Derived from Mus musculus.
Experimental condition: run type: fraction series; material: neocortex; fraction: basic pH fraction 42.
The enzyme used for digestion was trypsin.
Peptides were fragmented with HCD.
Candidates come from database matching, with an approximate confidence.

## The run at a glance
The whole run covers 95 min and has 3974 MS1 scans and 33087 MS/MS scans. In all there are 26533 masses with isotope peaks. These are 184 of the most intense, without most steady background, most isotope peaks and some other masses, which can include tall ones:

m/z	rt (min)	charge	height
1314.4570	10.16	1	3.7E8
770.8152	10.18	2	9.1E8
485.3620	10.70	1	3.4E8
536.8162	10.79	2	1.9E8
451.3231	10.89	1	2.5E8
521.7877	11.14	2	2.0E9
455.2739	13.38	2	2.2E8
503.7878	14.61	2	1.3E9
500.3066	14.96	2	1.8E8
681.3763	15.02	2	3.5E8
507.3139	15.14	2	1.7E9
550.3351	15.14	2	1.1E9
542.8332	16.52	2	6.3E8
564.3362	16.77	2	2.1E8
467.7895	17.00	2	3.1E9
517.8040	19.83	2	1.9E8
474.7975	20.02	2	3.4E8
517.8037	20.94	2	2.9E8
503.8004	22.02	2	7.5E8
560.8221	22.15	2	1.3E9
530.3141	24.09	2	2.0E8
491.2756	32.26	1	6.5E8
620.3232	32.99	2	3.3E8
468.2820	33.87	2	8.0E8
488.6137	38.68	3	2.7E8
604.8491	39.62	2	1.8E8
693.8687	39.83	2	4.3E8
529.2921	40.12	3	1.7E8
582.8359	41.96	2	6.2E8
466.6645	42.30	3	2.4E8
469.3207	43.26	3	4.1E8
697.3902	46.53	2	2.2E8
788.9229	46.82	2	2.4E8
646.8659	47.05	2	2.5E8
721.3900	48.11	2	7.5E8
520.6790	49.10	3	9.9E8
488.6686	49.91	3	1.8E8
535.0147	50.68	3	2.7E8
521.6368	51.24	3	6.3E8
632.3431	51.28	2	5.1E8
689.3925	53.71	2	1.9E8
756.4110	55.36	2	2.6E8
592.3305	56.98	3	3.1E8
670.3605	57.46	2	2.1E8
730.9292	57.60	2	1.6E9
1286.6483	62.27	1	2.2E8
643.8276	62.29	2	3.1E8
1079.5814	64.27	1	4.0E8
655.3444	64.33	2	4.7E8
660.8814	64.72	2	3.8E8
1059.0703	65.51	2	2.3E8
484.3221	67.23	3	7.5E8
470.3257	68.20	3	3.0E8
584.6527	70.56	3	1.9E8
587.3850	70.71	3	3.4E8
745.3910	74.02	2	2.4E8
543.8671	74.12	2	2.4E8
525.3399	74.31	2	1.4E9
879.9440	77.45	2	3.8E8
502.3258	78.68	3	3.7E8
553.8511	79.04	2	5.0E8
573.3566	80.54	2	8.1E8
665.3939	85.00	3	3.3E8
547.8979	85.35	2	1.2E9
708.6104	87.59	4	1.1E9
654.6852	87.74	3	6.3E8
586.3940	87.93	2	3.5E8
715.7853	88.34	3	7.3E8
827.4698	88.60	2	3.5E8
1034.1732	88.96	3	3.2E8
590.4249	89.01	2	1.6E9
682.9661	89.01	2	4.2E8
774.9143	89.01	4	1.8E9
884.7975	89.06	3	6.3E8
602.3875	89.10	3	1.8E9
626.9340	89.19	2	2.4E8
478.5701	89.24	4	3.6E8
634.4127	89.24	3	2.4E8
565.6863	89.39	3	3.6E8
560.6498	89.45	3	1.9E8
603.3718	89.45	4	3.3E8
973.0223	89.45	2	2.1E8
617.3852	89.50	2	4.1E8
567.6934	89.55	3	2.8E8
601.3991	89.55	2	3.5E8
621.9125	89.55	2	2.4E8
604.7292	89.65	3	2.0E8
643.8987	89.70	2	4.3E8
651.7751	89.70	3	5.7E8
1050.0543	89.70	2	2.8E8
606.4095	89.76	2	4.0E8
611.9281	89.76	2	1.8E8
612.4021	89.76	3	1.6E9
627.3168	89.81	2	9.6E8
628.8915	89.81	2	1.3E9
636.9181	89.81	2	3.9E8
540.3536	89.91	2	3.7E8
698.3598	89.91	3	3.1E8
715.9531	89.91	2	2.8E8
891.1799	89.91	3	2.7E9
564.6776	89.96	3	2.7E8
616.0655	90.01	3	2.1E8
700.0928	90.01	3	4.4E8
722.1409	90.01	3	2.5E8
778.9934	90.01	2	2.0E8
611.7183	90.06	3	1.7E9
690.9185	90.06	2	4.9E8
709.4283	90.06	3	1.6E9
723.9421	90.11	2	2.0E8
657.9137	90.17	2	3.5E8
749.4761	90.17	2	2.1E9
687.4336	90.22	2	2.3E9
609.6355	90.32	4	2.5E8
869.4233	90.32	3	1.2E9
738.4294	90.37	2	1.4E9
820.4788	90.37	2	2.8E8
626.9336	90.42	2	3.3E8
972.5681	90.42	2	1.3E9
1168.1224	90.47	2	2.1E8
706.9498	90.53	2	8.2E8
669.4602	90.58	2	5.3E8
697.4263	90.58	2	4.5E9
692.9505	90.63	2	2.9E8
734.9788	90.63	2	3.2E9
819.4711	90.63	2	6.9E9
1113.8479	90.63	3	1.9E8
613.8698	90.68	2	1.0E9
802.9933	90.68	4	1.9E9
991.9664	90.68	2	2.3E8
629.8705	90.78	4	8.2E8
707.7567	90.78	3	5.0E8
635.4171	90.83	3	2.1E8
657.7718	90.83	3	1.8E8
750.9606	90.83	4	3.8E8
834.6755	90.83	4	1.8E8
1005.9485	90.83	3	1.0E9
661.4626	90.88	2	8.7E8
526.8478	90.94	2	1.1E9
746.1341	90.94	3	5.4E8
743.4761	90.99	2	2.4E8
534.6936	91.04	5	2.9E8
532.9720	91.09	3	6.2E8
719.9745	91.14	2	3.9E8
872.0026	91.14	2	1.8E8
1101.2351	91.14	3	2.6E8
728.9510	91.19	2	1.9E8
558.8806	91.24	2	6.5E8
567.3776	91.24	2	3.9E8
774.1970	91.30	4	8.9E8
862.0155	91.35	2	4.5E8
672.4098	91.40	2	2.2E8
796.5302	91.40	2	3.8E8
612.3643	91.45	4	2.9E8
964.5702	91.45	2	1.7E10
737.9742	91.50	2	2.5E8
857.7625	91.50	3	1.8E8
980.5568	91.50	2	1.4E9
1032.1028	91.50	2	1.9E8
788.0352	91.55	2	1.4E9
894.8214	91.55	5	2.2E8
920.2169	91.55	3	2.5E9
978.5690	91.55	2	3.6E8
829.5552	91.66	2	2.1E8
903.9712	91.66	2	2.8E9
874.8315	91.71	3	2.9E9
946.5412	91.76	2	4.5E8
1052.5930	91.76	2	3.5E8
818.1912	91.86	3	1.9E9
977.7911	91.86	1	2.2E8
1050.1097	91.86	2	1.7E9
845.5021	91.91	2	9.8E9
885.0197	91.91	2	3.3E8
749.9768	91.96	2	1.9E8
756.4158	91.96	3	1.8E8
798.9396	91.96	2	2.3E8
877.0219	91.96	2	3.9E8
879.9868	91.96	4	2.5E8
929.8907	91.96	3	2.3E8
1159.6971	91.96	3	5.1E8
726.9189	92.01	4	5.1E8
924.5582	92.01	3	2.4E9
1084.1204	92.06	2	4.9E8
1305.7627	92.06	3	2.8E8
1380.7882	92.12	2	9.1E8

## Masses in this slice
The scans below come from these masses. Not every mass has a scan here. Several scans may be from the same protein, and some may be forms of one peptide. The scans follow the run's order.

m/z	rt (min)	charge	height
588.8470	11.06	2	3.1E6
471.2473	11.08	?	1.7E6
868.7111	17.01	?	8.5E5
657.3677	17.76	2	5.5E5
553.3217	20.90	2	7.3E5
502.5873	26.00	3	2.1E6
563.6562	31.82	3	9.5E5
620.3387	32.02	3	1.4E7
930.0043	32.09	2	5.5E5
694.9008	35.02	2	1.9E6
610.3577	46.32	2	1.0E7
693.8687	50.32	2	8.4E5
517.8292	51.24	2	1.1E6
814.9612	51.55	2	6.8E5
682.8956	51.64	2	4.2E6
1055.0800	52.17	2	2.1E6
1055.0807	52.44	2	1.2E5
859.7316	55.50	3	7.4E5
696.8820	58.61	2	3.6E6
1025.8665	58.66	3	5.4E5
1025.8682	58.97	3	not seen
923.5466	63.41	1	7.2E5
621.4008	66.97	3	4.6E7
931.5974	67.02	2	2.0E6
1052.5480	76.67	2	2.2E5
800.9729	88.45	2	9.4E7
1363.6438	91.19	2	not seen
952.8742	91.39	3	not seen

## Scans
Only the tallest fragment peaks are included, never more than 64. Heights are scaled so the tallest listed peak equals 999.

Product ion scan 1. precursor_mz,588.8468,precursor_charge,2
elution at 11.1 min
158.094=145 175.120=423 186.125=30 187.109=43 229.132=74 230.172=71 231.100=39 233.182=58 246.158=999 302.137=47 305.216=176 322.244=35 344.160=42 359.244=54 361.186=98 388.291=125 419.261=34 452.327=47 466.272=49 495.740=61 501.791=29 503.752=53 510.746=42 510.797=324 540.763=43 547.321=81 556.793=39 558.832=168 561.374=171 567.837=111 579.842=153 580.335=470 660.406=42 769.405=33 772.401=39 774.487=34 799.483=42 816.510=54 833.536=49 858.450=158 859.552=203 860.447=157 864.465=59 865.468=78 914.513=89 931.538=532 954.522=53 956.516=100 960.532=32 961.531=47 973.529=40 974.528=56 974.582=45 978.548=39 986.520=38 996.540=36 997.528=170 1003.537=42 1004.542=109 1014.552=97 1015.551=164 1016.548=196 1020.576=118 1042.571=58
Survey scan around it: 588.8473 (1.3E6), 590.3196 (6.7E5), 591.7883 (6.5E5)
First choice: (tmtpro)-NQIRDAR (almost certain)
Peaks accounted for:
y1-17 158.094
y1 175.120
y2-17 229.132
y2 246.158
intact tag 305.216
y3-17 344.160
y3 361.186
b1 419.261
b5(2+) 466.272
b6(2+) 501.791
b2 547.321
precursor-18(2+) 579.842
precursor-17(2+) 580.335
b3 660.406
b4-17 799.483
b4 816.510
b5-17 914.513
b5 931.538

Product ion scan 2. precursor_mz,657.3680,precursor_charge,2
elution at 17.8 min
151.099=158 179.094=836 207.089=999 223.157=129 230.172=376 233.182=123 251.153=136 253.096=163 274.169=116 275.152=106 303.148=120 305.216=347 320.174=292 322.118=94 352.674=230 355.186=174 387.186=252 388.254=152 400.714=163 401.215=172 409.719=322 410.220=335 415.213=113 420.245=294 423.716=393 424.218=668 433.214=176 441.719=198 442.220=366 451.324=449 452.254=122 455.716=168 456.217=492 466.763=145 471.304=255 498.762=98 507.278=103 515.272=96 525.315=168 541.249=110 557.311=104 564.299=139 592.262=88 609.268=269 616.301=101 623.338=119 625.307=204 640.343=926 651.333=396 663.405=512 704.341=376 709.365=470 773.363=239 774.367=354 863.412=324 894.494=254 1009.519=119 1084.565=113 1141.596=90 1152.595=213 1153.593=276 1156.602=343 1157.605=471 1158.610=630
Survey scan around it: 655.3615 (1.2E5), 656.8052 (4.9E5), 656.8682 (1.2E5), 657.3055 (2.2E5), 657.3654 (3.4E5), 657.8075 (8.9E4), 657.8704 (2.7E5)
First choice: (tmtpro)-DSGSPDK(tmtpro) (highly likely)
Peaks accounted for:
intact tag 305.216
b1 420.245
y1 451.324
b2 507.278
b3 564.299
a4 623.338
b4 651.333
y3 663.405
b6 863.412
y6 894.494

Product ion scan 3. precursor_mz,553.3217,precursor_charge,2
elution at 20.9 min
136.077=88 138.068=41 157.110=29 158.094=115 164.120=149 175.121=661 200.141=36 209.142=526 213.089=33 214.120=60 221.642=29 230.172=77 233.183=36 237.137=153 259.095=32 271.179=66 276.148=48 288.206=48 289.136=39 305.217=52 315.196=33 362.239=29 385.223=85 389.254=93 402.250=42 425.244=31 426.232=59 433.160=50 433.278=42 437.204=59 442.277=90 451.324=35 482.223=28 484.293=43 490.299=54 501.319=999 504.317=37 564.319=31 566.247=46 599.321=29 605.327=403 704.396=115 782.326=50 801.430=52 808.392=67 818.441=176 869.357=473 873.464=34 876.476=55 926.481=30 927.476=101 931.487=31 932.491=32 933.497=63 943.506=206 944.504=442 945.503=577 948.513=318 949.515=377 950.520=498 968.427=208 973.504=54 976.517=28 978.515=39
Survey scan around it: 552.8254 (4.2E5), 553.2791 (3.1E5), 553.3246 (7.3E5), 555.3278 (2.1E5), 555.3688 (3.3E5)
First choice: (tmtpro)-GGADVNIR (almost certain)
Peaks accounted for:
y1-18 157.110
y1-17 158.094
y1 175.121
y2-17 271.179
y2 288.206
intact tag 305.217
b1 362.239
y3-17 385.223
y3 402.250
y4-17 484.293
b3 490.299
y4 501.319
y5-17 599.321
b4 605.327
b5 704.396
b6 818.441

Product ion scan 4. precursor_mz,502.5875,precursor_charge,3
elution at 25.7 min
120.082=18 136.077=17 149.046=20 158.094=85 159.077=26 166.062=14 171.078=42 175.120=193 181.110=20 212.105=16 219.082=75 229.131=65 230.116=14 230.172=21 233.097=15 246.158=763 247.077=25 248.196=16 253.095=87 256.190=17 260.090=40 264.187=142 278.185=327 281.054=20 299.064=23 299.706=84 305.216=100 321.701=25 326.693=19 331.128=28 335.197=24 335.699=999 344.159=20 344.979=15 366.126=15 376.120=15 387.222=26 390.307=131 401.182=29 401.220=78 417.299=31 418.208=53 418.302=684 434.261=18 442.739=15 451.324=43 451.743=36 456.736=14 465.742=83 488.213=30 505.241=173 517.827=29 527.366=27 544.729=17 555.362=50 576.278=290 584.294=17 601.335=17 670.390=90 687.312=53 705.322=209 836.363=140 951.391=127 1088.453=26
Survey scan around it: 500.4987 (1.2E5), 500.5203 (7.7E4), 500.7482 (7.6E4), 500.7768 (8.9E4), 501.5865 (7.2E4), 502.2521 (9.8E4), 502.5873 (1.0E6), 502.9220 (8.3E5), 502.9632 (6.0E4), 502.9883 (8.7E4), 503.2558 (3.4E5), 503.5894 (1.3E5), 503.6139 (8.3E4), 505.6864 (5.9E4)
First choice: (tmtpro)-LHDMEASGDAR (almost certain)
Peaks accounted for:
y1-17 158.094
internal AS 159.077
y1 175.120
internal DM-28 219.082
y2-17 229.131
y2 246.158
internal DM 247.077
internal HD 253.095
internal SGD 260.090
b2(2+) 278.185
intact tag 305.216
b3-18(2+) 326.693
internal ASGD 331.128
b3(2+) 335.699
y3-17 344.159
internal DME 376.120
a1 390.307
y4-17 401.182
b4(2+) 401.220
y4 418.208
b1 418.302
b5-18(2+) 456.736
b5(2+) 465.742
y5-17 488.213
y5 505.241
a2 527.366
y10(2+) 544.729
b2 555.362
y6 576.278
b3 670.390
y7-18 687.312
y7 705.322
y8 836.363
y9 951.391
y10 1088.453

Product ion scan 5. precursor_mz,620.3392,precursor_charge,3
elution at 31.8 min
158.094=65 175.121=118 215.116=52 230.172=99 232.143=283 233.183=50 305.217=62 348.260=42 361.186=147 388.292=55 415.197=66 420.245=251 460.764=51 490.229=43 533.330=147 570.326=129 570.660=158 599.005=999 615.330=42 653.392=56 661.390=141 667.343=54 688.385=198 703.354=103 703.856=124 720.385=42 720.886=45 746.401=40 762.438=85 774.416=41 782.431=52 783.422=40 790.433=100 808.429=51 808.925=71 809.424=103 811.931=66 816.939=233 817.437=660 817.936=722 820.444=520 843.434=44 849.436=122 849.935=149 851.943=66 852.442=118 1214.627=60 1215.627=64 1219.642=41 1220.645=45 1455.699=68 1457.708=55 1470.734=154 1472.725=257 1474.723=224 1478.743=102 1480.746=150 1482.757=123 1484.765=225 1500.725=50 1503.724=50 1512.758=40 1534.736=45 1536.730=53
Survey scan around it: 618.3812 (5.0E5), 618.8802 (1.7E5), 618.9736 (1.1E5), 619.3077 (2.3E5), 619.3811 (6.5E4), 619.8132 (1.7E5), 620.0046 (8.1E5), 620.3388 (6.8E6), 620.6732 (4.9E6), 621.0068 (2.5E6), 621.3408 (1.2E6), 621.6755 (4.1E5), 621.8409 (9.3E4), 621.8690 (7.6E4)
First choice: (tmtpro)-DLQEM(ox)K(tmtpro)EEGR (almost certain)
Peaks accounted for:
y1-17 158.094
y1 175.121
y2-17 215.116
y2 232.143
intact tag 305.217
y3 361.186
b1 420.245
y4 490.229
b2 533.330
precursor-64(3+) 599.005
b3 661.390
y9-64(2+) 688.385
y9(2+) 720.385
y9(2+) 13C 720.886
a4 762.438
b4 790.433

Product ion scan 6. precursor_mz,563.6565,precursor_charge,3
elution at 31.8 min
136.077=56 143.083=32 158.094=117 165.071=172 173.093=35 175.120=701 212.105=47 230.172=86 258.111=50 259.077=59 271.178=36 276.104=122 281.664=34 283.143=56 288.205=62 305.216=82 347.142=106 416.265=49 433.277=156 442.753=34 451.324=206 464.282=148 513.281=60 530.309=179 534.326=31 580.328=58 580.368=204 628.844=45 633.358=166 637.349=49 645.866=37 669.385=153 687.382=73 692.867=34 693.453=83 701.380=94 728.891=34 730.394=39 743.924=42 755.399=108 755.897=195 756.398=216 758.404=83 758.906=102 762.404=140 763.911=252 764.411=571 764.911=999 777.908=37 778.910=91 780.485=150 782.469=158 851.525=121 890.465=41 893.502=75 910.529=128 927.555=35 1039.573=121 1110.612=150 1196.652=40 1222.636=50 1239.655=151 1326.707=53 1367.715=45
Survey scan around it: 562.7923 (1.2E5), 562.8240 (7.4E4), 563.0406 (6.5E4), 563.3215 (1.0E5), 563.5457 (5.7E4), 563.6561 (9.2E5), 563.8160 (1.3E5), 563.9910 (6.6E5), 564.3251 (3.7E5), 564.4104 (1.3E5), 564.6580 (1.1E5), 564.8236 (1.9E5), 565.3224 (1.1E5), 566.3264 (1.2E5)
First choice: (tmtpro)-QEAEQLRNQIR (almost certain)
Peaks accounted for:
y1-17 158.094
y1 175.120
y2-17 271.178
y2 288.205
intact tag 305.216
y3 416.265
b1 433.277
y7(2+) 464.282
y4-17 513.281
y4 530.309
a2 534.326
b7(2+) 580.328
y10(2+) 628.844
b3 633.358
b8(2+) 637.349
y5-17 669.385
b9-17(2+) 692.867
b9(2+) 701.380
b4 762.404
y6-17 782.469
b5 890.465
y7-17 910.529
y7 927.555
y8-17 1039.573
y9-17 1110.612
y10-17 1239.655

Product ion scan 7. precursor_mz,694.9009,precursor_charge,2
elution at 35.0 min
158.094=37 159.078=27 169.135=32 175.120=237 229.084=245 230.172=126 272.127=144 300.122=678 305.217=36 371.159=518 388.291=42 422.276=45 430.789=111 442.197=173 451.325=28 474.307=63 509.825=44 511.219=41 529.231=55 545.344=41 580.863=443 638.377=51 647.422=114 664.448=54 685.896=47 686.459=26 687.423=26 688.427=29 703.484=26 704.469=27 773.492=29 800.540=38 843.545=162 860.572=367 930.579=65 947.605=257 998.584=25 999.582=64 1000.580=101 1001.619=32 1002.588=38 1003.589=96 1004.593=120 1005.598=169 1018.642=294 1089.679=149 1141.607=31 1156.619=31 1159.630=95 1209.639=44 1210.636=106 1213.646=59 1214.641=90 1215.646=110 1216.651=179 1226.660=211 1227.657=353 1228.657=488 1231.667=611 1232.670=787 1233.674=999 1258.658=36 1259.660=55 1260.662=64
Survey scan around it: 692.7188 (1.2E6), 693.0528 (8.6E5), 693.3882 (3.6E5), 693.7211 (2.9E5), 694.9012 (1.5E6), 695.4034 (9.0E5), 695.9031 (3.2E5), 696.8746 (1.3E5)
First choice: (ac)-ADAAASPVGK(tmtpro)R (almost certain)
Peaks accounted for:
y1-17 158.094
internal AS 159.078
y1 175.120
b2 229.084
a3 272.127
b3 300.122
intact tag 305.217
b4 371.159
y5-17(2+) 422.276
y5(2+) 430.789
b5 442.197
y6(2+) 474.307
y7(2+) 509.825
b6-18 511.219
b6 529.231
y8(2+) 545.344
y9(2+) 580.863
y10(2+) 638.377
y3-17 647.422
y3 664.448
precursor-18(2+) 685.896
internal PVGK(tmtpro) 686.459
y5-17 843.545
y5 860.572
y6-17 930.579
y6 947.605
y7-17 1001.619
y7 1018.642
y8 1089.679

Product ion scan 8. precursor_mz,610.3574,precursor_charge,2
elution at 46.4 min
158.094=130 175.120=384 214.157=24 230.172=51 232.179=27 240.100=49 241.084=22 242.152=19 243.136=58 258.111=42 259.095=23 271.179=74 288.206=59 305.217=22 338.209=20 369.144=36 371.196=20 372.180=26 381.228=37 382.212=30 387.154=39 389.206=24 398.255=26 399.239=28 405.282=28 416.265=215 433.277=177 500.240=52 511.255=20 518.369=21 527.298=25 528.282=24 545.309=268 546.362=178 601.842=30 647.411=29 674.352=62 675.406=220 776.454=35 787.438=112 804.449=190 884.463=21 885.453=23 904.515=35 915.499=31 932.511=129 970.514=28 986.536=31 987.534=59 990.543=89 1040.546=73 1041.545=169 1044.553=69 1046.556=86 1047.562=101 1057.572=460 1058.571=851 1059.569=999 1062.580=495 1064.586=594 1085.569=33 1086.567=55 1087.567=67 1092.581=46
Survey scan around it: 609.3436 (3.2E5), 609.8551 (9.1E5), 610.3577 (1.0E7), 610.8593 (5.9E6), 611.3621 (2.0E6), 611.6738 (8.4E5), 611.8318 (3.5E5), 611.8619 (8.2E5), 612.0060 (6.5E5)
First choice: (tmtpro)-QLEEQLR (almost certain)
Peaks accounted for:
y1-17 158.094
y1 175.120
y2-17 271.179
y2 288.206
intact tag 305.217
internal EEQ-18 369.144
internal EQL 371.196
internal LEE 372.180
internal EEQ 387.154
y3-18 398.255
y3-17 399.239
a1 405.282
y3 416.265
b1 433.277
internal LEEQ 500.240
a2 518.369
y4-18 527.298
y4-17 528.282
y4 545.309
b2 546.362
precursor-17(2+) 601.842
a3 647.411
y5 674.352
b3 675.406
a4 776.454
y6 787.438
b4 804.449
a5 904.515
b5 932.511

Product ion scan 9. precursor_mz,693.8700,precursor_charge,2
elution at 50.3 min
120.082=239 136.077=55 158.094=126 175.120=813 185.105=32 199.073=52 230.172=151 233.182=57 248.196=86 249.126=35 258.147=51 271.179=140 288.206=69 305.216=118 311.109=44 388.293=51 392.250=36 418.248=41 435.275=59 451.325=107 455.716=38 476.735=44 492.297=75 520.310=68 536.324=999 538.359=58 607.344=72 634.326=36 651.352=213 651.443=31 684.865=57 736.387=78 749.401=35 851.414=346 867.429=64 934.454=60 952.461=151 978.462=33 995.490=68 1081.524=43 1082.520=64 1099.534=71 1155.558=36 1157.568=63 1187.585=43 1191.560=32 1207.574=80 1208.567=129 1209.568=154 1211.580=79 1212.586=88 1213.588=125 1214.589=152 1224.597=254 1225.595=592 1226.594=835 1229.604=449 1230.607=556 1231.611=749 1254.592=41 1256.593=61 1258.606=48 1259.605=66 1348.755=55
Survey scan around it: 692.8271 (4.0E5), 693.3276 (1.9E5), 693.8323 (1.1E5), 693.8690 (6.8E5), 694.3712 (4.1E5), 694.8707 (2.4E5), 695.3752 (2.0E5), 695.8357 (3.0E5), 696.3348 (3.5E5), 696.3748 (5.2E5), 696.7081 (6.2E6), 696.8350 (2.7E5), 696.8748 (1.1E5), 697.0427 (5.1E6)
First choice: (tmtpro)-SQSEDTFLR (almost certain)
Peaks accounted for:
F immonium 120.082
y1-17 158.094
y1 175.120
internal TF 249.126
y2-17 271.179
y2 288.206
intact tag 305.216
b1 392.250
y3-17 418.248
y3 435.275
b2 520.310
y4 536.324
b3 607.344
y5-17 634.326
y5 651.352
precursor-18(2+) 684.865
b4 736.387
b5 851.414
y7 867.429
b6-18 934.454
b6 952.461
y8-17 978.462
y8 995.490
b7-18 1081.524
b7 1099.534

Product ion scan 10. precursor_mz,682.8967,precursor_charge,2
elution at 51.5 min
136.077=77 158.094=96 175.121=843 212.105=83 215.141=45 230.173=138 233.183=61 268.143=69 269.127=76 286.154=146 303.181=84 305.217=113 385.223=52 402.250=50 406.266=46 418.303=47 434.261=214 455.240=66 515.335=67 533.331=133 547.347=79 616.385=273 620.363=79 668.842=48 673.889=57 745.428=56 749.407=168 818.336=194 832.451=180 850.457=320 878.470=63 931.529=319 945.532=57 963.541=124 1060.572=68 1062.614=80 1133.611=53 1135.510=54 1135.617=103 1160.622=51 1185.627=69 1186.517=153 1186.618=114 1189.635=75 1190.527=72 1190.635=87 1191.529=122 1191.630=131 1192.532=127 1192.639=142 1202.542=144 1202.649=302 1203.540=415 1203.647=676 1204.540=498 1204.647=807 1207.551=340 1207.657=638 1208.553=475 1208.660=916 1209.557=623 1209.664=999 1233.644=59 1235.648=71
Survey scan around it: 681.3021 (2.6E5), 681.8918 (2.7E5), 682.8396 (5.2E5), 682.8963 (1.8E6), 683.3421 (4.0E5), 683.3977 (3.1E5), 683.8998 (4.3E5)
First choice: (tmtpro)-EVSETLVQR (almost certain)
Peaks accounted for:
y1-17 158.094
y1 175.121
y2-17 286.154
y2 303.181
intact tag 305.217
y3-17 385.223
y3 402.250
a1 406.266
b1 434.261
y4 515.335
b2 533.331
y5 616.385
b3 620.363
precursor-18(2+) 673.889
y6 745.428
b4 749.407
b5 850.457
y8 931.529
b6-18 945.532
b6 963.541
b7 1062.614

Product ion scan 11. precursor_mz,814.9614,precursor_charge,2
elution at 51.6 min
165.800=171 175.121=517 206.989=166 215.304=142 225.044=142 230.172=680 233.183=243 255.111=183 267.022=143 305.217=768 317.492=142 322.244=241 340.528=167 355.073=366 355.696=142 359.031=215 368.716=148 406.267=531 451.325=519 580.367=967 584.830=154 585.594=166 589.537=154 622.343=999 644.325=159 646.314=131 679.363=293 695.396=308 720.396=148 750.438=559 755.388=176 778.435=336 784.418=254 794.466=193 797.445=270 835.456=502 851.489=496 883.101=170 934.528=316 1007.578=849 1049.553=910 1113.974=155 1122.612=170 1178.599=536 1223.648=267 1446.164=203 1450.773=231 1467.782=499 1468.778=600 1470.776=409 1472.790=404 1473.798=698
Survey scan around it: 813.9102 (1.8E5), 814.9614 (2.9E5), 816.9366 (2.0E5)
First choice: (tmtpro)-TTDGVGVDEK(tmtpro) (almost certain)
Peaks accounted for:
intact tag 305.217
b1 406.267
y1 451.325
y2 580.367
b3 622.343
b4 679.363
y3 695.396
a5 750.438
b5 778.435
y4 794.466
b6 835.456
y5 851.489
b7 934.528
y7 1007.578
b8 1049.553
y8 1122.612
b9 1178.599
y9 1223.648

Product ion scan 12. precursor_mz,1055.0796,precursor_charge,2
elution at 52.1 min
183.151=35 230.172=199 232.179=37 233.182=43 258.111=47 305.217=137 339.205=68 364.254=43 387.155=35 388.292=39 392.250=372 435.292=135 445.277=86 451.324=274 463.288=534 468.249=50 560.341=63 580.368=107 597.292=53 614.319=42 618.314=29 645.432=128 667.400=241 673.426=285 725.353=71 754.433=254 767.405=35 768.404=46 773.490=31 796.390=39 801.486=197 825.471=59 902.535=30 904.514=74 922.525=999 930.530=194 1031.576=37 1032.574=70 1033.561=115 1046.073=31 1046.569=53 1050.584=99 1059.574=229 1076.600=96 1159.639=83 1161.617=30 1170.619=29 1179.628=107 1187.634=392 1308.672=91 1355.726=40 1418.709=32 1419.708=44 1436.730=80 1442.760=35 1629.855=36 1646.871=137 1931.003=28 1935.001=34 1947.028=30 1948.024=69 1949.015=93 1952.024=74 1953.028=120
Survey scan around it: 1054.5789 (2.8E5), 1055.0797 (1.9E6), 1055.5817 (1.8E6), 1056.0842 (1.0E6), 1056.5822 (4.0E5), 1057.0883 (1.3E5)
First choice: (tmtpro)-SAPIQEEQPASSEK(tmtpro) (almost certain)
Peaks accounted for:
internal QE 258.111
intact tag 305.217
internal PIQ 339.205
a1 364.254
internal QEE 387.155
b1 392.250
a2 435.292
b2-18 445.277
y1 451.324
b2 463.288
internal PIQE 468.249
b3 560.341
y2 580.368
internal PIQEE 597.292
a4 645.432
y3 667.400
b4 673.426
internal PIQEEQ 725.353
y4 754.433
a5 773.490
b5 801.486
y5 825.471
a6 902.535
y6-18 904.514
y6 922.525
b6 930.530
a7 1031.576
y7-18 1032.574
y7-17 1033.561
precursor-18(2+) 1046.073
precursor-17(2+) 1046.569
y7 1050.584
b7 1059.574
a8 1159.639
y8-18 1161.617
y8 1179.628
b8 1187.634
y9 1308.672
b10 1355.726
y10-18 1418.709
y10-17 1419.708
y10 1436.730
b11 1442.760
y12-17 1629.855
y12 1646.871

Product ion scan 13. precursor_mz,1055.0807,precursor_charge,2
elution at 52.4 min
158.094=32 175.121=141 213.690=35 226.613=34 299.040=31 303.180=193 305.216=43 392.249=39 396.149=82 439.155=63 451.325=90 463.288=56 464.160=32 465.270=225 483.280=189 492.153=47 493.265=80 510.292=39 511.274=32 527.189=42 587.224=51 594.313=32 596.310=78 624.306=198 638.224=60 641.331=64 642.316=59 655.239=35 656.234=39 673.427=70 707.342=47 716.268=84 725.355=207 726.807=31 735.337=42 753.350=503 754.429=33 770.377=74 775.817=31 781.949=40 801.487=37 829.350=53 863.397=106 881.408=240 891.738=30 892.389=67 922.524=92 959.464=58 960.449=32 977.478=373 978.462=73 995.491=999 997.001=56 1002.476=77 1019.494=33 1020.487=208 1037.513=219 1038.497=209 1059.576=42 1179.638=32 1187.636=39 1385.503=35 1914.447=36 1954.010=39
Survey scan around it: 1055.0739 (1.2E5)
Same precursor as scan 12 and at about the same time. Shared peaks include that scan's b4, b5, b7, b8, y1, y4, y6 and y8.
First choice: (tmtpro)-SAPIQEEQPASSEK(tmtpro) (highly likely)
Peaks accounted for:
intact tag 305.216
b1 392.249
y1 451.325
b2 463.288
b4 673.427
y4 754.429
b5 801.487
y6 922.524
b7 1059.576
y8 1179.638
b8 1187.636

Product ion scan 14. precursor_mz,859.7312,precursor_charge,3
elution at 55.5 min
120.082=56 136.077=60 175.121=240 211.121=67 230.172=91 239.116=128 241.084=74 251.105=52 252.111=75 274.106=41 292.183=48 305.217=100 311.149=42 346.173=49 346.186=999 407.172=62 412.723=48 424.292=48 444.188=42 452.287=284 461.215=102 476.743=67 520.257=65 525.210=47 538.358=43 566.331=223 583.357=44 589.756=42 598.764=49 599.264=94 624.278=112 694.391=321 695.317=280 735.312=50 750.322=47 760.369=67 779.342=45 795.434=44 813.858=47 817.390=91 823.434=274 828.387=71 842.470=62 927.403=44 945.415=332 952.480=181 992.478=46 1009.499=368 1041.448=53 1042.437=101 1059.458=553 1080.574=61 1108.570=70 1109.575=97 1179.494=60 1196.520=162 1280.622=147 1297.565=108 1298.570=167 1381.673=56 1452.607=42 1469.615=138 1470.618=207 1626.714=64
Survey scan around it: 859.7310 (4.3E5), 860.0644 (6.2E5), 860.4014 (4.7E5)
First choice: (tmtpro)-FNQEEGVGDTHNSYAYDGNR (almost certain)
Peaks accounted for:
F immonium 120.082
Y immonium 136.077
y1 175.121
internal TH-28 211.121
internal TH 239.116
internal SY 251.105
internal HN 252.111
internal GDT 274.106
intact tag 305.217
y3 346.186
a1 424.292
y4-17 444.188
b1 452.287
y4 461.215
b2 566.331
y10-18(2+) 589.756
y10(2+) 598.764
y5 624.278
b3 694.391
y6 695.317
y13(2+) 735.312
a4 795.434
b4 823.434
y8-18 927.403
y8 945.415
b5 952.480
b6-17 992.478
b6 1009.499
y9-18 1041.448
y9-17 1042.437
y9 1059.458
a7 1080.574
b7 1108.570
b7 13C 1109.575
y10-17 1179.494
y10 1196.520
b9 1280.622
y11 1297.565
y11 13C 1298.570
b10 1381.673
y13 1469.615
y13 13C 1470.618

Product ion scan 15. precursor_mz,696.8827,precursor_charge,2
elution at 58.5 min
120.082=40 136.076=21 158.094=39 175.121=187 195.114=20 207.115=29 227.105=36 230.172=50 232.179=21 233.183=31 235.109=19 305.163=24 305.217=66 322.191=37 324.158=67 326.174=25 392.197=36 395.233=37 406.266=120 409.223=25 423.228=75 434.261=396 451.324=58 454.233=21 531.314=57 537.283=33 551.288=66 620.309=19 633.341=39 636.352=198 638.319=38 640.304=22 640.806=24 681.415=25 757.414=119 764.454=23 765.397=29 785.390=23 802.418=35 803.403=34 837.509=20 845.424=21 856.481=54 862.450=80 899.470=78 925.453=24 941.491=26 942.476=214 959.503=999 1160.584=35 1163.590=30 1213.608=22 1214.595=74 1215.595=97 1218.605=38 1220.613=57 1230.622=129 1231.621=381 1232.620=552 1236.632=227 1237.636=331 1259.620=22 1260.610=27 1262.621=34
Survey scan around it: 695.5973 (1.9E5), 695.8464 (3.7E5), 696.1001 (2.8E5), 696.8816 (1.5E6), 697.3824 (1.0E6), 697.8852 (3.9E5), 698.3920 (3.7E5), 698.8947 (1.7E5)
First choice: (tmtpro)-EPPEVQSFR (almost certain)
Peaks accounted for:
F immonium 120.082
y1-17 158.094
y1 175.121
internal PP 195.114
internal SF-28 207.115
internal PE 227.105
internal SF 235.109
y2-17 305.163
intact tag 305.217
y2 322.191
internal PPE 324.158
internal PEV 326.174
y3-17 392.197
a1 406.266
y3 409.223
internal PPEV 423.228
b1 434.261
internal PEVQ 454.233
b2 531.314
y4 537.283
internal PPEVQ 551.288
y5 636.352
internal PPEVQS 638.319
b4 757.414
y6 765.397
y7-17 845.424
b5 856.481
y7 862.450
y8-18 941.491
y8-17 942.476
y8 959.503

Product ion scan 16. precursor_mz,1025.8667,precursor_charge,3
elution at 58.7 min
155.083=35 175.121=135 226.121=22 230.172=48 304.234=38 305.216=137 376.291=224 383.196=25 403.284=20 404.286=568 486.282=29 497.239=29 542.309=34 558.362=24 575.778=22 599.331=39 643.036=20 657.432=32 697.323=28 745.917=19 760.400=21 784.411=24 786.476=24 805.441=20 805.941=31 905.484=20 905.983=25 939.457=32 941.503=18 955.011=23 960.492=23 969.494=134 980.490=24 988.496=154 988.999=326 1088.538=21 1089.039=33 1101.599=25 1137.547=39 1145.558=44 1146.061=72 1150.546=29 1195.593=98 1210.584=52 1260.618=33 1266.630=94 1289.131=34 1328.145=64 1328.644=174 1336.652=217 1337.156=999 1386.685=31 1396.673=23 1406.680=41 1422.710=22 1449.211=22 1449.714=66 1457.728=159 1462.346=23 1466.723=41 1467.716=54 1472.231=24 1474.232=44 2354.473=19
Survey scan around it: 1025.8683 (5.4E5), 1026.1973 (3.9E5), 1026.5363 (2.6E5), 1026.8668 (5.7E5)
First choice: (tmtpro)-VPGVENAEGPAQRAEAPEGQGQGPQAAR (almost certain)
Peaks accounted for:
internal PG 155.083
y1 175.121
internal PQ 226.121
intact tag 305.216
a1 376.291
internal PGVE 383.196
b1 404.286
internal PGVEN 497.239
y5 542.309
b3 558.362
y6 599.331
b4 657.432
y8 784.411
b5 786.476
b13(2+) 805.441
b13(2+) 13C 805.941
b15(2+) 905.484
b15(2+) 13C 905.983
y10 969.494
y20(2+) 988.496
y20(2+) 13C 988.999
y22(2+) 1088.538
y22(2+) 13C 1089.039
y23(2+) 1145.558
y23(2+) 13C 1146.061
y12 1195.593
y13 1266.630
y27-17(2+) 1328.145
y27-17(2+) 13C 1328.644
y27(2+) 1336.652
y15 1466.723
y15 13C 1467.716

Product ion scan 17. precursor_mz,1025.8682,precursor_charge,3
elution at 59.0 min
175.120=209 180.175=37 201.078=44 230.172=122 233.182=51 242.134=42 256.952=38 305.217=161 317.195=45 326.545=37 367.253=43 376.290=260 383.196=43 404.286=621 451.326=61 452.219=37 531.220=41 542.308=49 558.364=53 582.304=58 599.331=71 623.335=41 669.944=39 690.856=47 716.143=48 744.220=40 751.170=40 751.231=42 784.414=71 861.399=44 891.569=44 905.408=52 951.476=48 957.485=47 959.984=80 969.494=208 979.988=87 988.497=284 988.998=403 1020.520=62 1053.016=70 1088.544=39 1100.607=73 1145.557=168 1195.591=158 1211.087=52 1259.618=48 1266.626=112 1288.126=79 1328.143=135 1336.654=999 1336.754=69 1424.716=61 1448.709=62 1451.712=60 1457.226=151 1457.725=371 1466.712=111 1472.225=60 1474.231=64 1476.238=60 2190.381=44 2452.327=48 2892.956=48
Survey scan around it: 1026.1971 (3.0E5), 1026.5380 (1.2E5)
Same precursor as scan 16 and at about the same time. The peaks in common include that scan's y10, y12, y13, y15, y20(2+), y22(2+), y23(2+) and y27(2+).
First choice: (tmtpro)-VPGVENAEGPAQRAEAPEGQGQGPQAAR (almost certain)
Peaks accounted for:
y1 175.120
intact tag 305.217
y3 317.195
a1 376.290
internal PGVE 383.196
b1 404.286
y5 542.308
b3 558.364
y6-17 582.304
y6 599.331
y8 784.414
y19-17(2+) 951.476
y19(2+) 959.984
y10 969.494
y20-17(2+) 979.988
y20(2+) 988.497
y20(2+) 13C 988.998
y21(2+) 1053.016
y22(2+) 1088.544
b8 1100.607
y23(2+) 1145.557
y12 1195.591
y25(2+) 1259.618
y13 1266.626
y26(2+) 1288.126
y27-17(2+) 1328.143
y27(2+) 1336.654
y15-18 1448.709
y15 1466.712

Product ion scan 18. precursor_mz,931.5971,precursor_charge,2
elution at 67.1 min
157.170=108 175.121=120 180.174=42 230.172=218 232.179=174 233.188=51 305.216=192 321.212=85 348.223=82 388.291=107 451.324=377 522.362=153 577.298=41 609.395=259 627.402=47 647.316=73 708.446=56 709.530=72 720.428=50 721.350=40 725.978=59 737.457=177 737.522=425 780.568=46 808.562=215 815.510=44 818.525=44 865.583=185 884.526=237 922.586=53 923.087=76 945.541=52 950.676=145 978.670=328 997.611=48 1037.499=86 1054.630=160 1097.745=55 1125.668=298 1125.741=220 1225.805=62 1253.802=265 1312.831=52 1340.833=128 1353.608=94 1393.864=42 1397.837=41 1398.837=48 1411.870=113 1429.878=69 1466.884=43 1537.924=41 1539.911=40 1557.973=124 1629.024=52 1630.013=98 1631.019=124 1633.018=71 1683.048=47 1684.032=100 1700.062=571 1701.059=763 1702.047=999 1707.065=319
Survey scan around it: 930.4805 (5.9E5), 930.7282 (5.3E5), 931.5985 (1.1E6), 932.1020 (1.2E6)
First choice: (tmtpro)-K(tmtpro)AGIFQSAK(tmtpro) (almost certain)
Peaks accounted for:
intact tag 305.216
y1 451.324
y2 522.362
y3 609.395
b6(2+) 627.402
a1 709.530
y4-17 720.428
y4 737.457
b1 737.522
a2 780.568
b2 808.562
b3 865.583
y5 884.526
precursor-18(2+) 922.586
precursor-17(2+) 923.087
a4 950.676
b4 978.670
y6 997.611
y7 1054.630
a5 1097.745
y8 1125.668
b5 1125.741
a6 1225.805
b6 1253.802
a7 1312.831
b7 1340.833
b8-18 1393.864
b8 1411.870

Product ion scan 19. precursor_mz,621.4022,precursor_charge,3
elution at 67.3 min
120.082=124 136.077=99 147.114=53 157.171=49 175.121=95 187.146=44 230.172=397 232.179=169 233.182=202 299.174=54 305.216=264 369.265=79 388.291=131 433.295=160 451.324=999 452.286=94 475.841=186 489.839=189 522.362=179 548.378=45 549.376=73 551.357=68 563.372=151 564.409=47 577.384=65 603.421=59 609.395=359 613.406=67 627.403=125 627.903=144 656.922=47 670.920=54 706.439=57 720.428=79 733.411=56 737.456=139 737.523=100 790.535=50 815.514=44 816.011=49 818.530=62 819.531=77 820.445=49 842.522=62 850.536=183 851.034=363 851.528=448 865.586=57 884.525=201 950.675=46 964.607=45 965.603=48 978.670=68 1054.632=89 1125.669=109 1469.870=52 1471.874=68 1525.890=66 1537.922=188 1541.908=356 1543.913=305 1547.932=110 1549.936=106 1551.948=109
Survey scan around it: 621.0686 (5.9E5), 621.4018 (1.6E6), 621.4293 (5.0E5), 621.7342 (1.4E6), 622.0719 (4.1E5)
The same neutral mass as scan 18, at another charge and at about the same time. The peaks in common include that scan's b6(2+), y1, y2, y3, y4, y5, y7 and y8.
First choice: (tmtpro)-K(tmtpro)AGIFQSAK(tmtpro) (almost certain)
Peaks accounted for:
F immonium 120.082
intact tag 305.216
b1(2+) 369.265
b3(2+) 433.295
y1 451.324
b4(2+) 489.839
y2 522.362
b5(2+) 563.372
y3 609.395
b6(2+) 627.403
b6(2+) 13C 627.903
b7(2+) 670.920
b8(2+) 706.439
y4-17 720.428
y4 737.456
b1 737.523
b3 865.586
y5 884.525
a4 950.675
b4 978.670
y7 1054.632
y8 1125.669

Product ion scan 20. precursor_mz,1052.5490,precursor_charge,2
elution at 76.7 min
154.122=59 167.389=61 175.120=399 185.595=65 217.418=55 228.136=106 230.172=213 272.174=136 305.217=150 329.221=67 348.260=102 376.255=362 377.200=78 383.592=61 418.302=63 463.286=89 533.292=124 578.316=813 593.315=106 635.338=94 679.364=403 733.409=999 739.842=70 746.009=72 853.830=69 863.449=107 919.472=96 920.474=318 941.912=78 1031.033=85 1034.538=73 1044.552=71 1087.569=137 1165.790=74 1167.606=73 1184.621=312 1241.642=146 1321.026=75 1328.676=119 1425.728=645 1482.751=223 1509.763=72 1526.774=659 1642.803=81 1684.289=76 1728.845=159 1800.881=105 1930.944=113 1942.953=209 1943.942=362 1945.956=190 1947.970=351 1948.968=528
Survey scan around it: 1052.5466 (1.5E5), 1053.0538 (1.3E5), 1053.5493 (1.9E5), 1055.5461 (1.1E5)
First choice: (tmtpro)-ASDTPSGPPAADTVGVAMR (almost certain)
Peaks accounted for:
y1 175.120
internal GVA 228.136
intact tag 305.217
a1 348.260
b1 376.255
y3 377.200
b2 463.286
y5 533.292
b3 578.316
b4 679.364
y7 733.409
b6 863.449
y9 919.472
b7 920.474
y11 1087.569
b10-18 1167.606
y12 1184.621
y13 1241.642
y14 1328.676
y15 1425.728
y16-17 1509.763
y16 1526.774
y18 1728.845

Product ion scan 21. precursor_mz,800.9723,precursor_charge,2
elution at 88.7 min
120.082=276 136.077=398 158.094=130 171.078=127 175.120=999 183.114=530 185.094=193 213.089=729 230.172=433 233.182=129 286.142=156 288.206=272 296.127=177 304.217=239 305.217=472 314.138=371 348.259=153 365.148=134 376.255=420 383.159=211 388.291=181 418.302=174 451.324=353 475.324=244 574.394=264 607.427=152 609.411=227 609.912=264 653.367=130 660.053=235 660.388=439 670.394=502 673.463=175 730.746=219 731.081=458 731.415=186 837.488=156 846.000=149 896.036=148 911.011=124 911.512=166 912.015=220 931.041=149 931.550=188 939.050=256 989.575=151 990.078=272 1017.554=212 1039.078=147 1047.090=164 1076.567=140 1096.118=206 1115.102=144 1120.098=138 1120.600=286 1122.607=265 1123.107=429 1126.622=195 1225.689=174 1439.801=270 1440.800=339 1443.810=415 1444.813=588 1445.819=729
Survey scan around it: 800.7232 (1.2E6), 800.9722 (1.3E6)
First choice: (tmtpro)-AVVVEEPVGELR (almost certain)
Peaks accounted for:
y1-17 158.094
y1 175.120
internal VGE 286.142
y2 288.206
intact tag 305.217
a1 348.259
b1 376.255
b2 475.324
b3 574.394
y6-17 653.367
y6 670.394
b4 673.463
b6 931.550
y10 1126.622
y11 1225.689

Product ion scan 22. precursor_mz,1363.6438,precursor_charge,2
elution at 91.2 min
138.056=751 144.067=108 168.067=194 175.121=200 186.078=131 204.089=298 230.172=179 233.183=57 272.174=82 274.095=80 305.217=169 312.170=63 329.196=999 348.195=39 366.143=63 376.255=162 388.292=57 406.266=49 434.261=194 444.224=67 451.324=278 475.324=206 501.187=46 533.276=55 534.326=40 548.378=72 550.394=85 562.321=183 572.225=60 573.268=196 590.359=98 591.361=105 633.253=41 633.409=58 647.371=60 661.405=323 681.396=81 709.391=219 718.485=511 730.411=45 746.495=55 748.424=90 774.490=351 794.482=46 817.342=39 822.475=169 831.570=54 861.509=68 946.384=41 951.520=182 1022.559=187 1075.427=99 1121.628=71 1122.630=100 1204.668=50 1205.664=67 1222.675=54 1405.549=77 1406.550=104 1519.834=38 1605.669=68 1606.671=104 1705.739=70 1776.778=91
First choice: (tmtpro)-EQFIEAVTVSAGDEEEDEDGPR (almost certain)
Peaks accounted for:
y1 175.121
y2 272.174
intact tag 305.217
y3-17 312.170
y3 329.196
a1 406.266
b1 434.261
y4 444.224
a2 534.326
b2 562.321
y5 573.268
a3 681.396
b3 709.391
a4 794.482
y7 817.342
b4 822.475
y8 946.384
b5 951.520
b6 1022.559
y9 1075.427
b7 1121.628
b8-18 1204.668
b8-18 13C 1205.664
b8 1222.675
y13 1405.549
y13 13C 1406.550
y15 1605.669
y15 13C 1606.671

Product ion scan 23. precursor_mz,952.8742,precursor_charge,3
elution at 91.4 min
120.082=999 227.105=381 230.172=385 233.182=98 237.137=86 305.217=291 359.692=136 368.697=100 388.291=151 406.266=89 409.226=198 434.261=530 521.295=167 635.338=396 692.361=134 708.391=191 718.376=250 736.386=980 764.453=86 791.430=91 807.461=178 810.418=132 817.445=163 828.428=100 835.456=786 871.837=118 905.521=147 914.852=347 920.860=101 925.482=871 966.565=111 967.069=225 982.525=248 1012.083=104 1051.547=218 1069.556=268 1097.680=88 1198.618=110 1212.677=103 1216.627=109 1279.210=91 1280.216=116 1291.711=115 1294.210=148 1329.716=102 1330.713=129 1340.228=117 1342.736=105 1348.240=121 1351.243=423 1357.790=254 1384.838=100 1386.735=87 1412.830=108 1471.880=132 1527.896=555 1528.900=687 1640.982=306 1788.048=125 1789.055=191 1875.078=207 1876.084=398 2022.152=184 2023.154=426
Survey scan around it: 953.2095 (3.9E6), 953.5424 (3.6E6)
First choice: (tmtpro)-ESNTVFSFLGLK(tmtpro)PRPASTAEP (almost certain)
Peaks accounted for:
F immonium 120.082
y2-18 227.105
intact tag 305.217
a1 406.266
b1 434.261
b2 521.295
b3 635.338
a4 708.391
b4-18 718.376
b4 736.386
y12(2+) 764.453
a5 807.461
y8-18 810.418
b5-18 817.445
y8 828.428
b5 835.456
y9 925.482
b12(2+) 966.565
b12(2+) 13C 967.069
b6 982.525
b7-18 1051.547
b7 1069.556
b8-18 1198.618
b8 1216.627
b9 1329.716
b9 13C 1330.713
y10 1357.790
b10 1386.735
y12 1527.896
y12 13C 1528.900
y13 1640.982
y14 1788.048
y14 13C 1789.055
y15 1875.078
y15 13C 1876.084
y16 2022.152
y16 13C 2023.154

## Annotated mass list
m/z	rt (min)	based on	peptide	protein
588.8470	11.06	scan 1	(tmtpro)-NQIRDAR	Gnb2 (or a close relative)
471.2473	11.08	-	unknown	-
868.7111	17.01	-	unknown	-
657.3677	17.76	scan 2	(tmtpro)-DSGSPDK(tmtpro)	Wnk2
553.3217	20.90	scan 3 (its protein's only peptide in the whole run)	(tmtpro)-GGADVNIR	Snrnp70 (rests on one peptide)
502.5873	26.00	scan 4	(tmtpro)-LHDMEASGDAR	Wnk2
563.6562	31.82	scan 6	(tmtpro)-QEAEQLRNQIR	Gnb2
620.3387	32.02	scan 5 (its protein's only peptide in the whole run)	(tmtpro)-DLQEM(ox)K(tmtpro)EEGR	Slc2a1 (rests on one peptide)
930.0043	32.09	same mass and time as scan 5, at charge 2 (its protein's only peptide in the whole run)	(tmtpro)-DLQEM(ox)K(tmtpro)EEGR	Slc2a1 (rests on one peptide)
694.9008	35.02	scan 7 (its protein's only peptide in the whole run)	(ac)-ADAAASPVGK(tmtpro)R	Kdm3b (rests on one peptide)
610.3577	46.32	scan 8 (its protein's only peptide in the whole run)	(tmtpro)-QLEEQLR	Tpm1 (rests on one peptide)
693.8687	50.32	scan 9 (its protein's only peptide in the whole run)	(tmtpro)-SQSEDTFLR	Znf652 (rests on one peptide)
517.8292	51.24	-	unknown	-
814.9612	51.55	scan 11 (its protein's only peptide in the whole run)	(tmtpro)-TTDGVGVDEK(tmtpro)	Nol4 (rests on one peptide)
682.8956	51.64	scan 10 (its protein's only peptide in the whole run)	(tmtpro)-EVSETLVQR	Sh2d3c (rests on one peptide)
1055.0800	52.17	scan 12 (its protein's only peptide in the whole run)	(tmtpro)-SAPIQEEQPASSEK(tmtpro)	Spats2 (rests on one peptide)
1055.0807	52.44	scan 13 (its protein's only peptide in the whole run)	(tmtpro)-SAPIQEEQPASSEK(tmtpro)	Spats2 (rests on one peptide)
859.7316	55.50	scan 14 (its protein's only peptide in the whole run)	(tmtpro)-FNQEEGVGDTHNSYAYDGNR	Rnf123 (rests on one peptide)
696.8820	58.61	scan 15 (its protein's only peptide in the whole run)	(tmtpro)-EPPEVQSFR	Wwc1 (rests on one peptide)
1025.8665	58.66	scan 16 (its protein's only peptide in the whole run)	(tmtpro)-VPGVENAEGPAQRAEAPEGQGQGPQAAR	Ppp1r12c (rests on one peptide)
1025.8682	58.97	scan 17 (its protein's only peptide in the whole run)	(tmtpro)-VPGVENAEGPAQRAEAPEGQGQGPQAAR	Ppp1r12c (rests on one peptide)
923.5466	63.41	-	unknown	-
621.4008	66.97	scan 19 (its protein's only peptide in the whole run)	(tmtpro)-K(tmtpro)AGIFQSAK(tmtpro)	Cox6c (rests on one peptide)
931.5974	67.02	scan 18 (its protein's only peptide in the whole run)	(tmtpro)-K(tmtpro)AGIFQSAK(tmtpro)	Cox6c (rests on one peptide)
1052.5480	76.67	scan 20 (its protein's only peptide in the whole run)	(tmtpro)-ASDTPSGPPAADTVGVAMR	Rpap1 (rests on one peptide)
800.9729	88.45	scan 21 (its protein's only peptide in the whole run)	(tmtpro)-AVVVEEPVGELR	Pfas (rests on one peptide)
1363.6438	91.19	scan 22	(tmtpro)-EQFIEAVTVSAGDEEEDEDGPR	Slc8a2
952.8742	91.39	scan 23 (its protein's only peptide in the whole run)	(tmtpro)-ESNTVFSFLGLK(tmtpro)PRPASTAEP	Sh3bgrl2 (rests on one peptide)

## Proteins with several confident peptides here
- Scans 1 and 6: 2 peptides of Guanine nucleotide-binding protein G(I)/G(S)/G(T) subunit beta-2 (Gnb2, P62880). These scans cover residues 9-22 of its 340 residues. 1 of the peptides could also come from a close relative.
- Scans 2 and 4: 2 peptides of Serine/threonine-protein kinase WNK2 (Wnk2, Q3UH66). These scans cover residues 557-563 and 2093-2103 of its 2149 residues.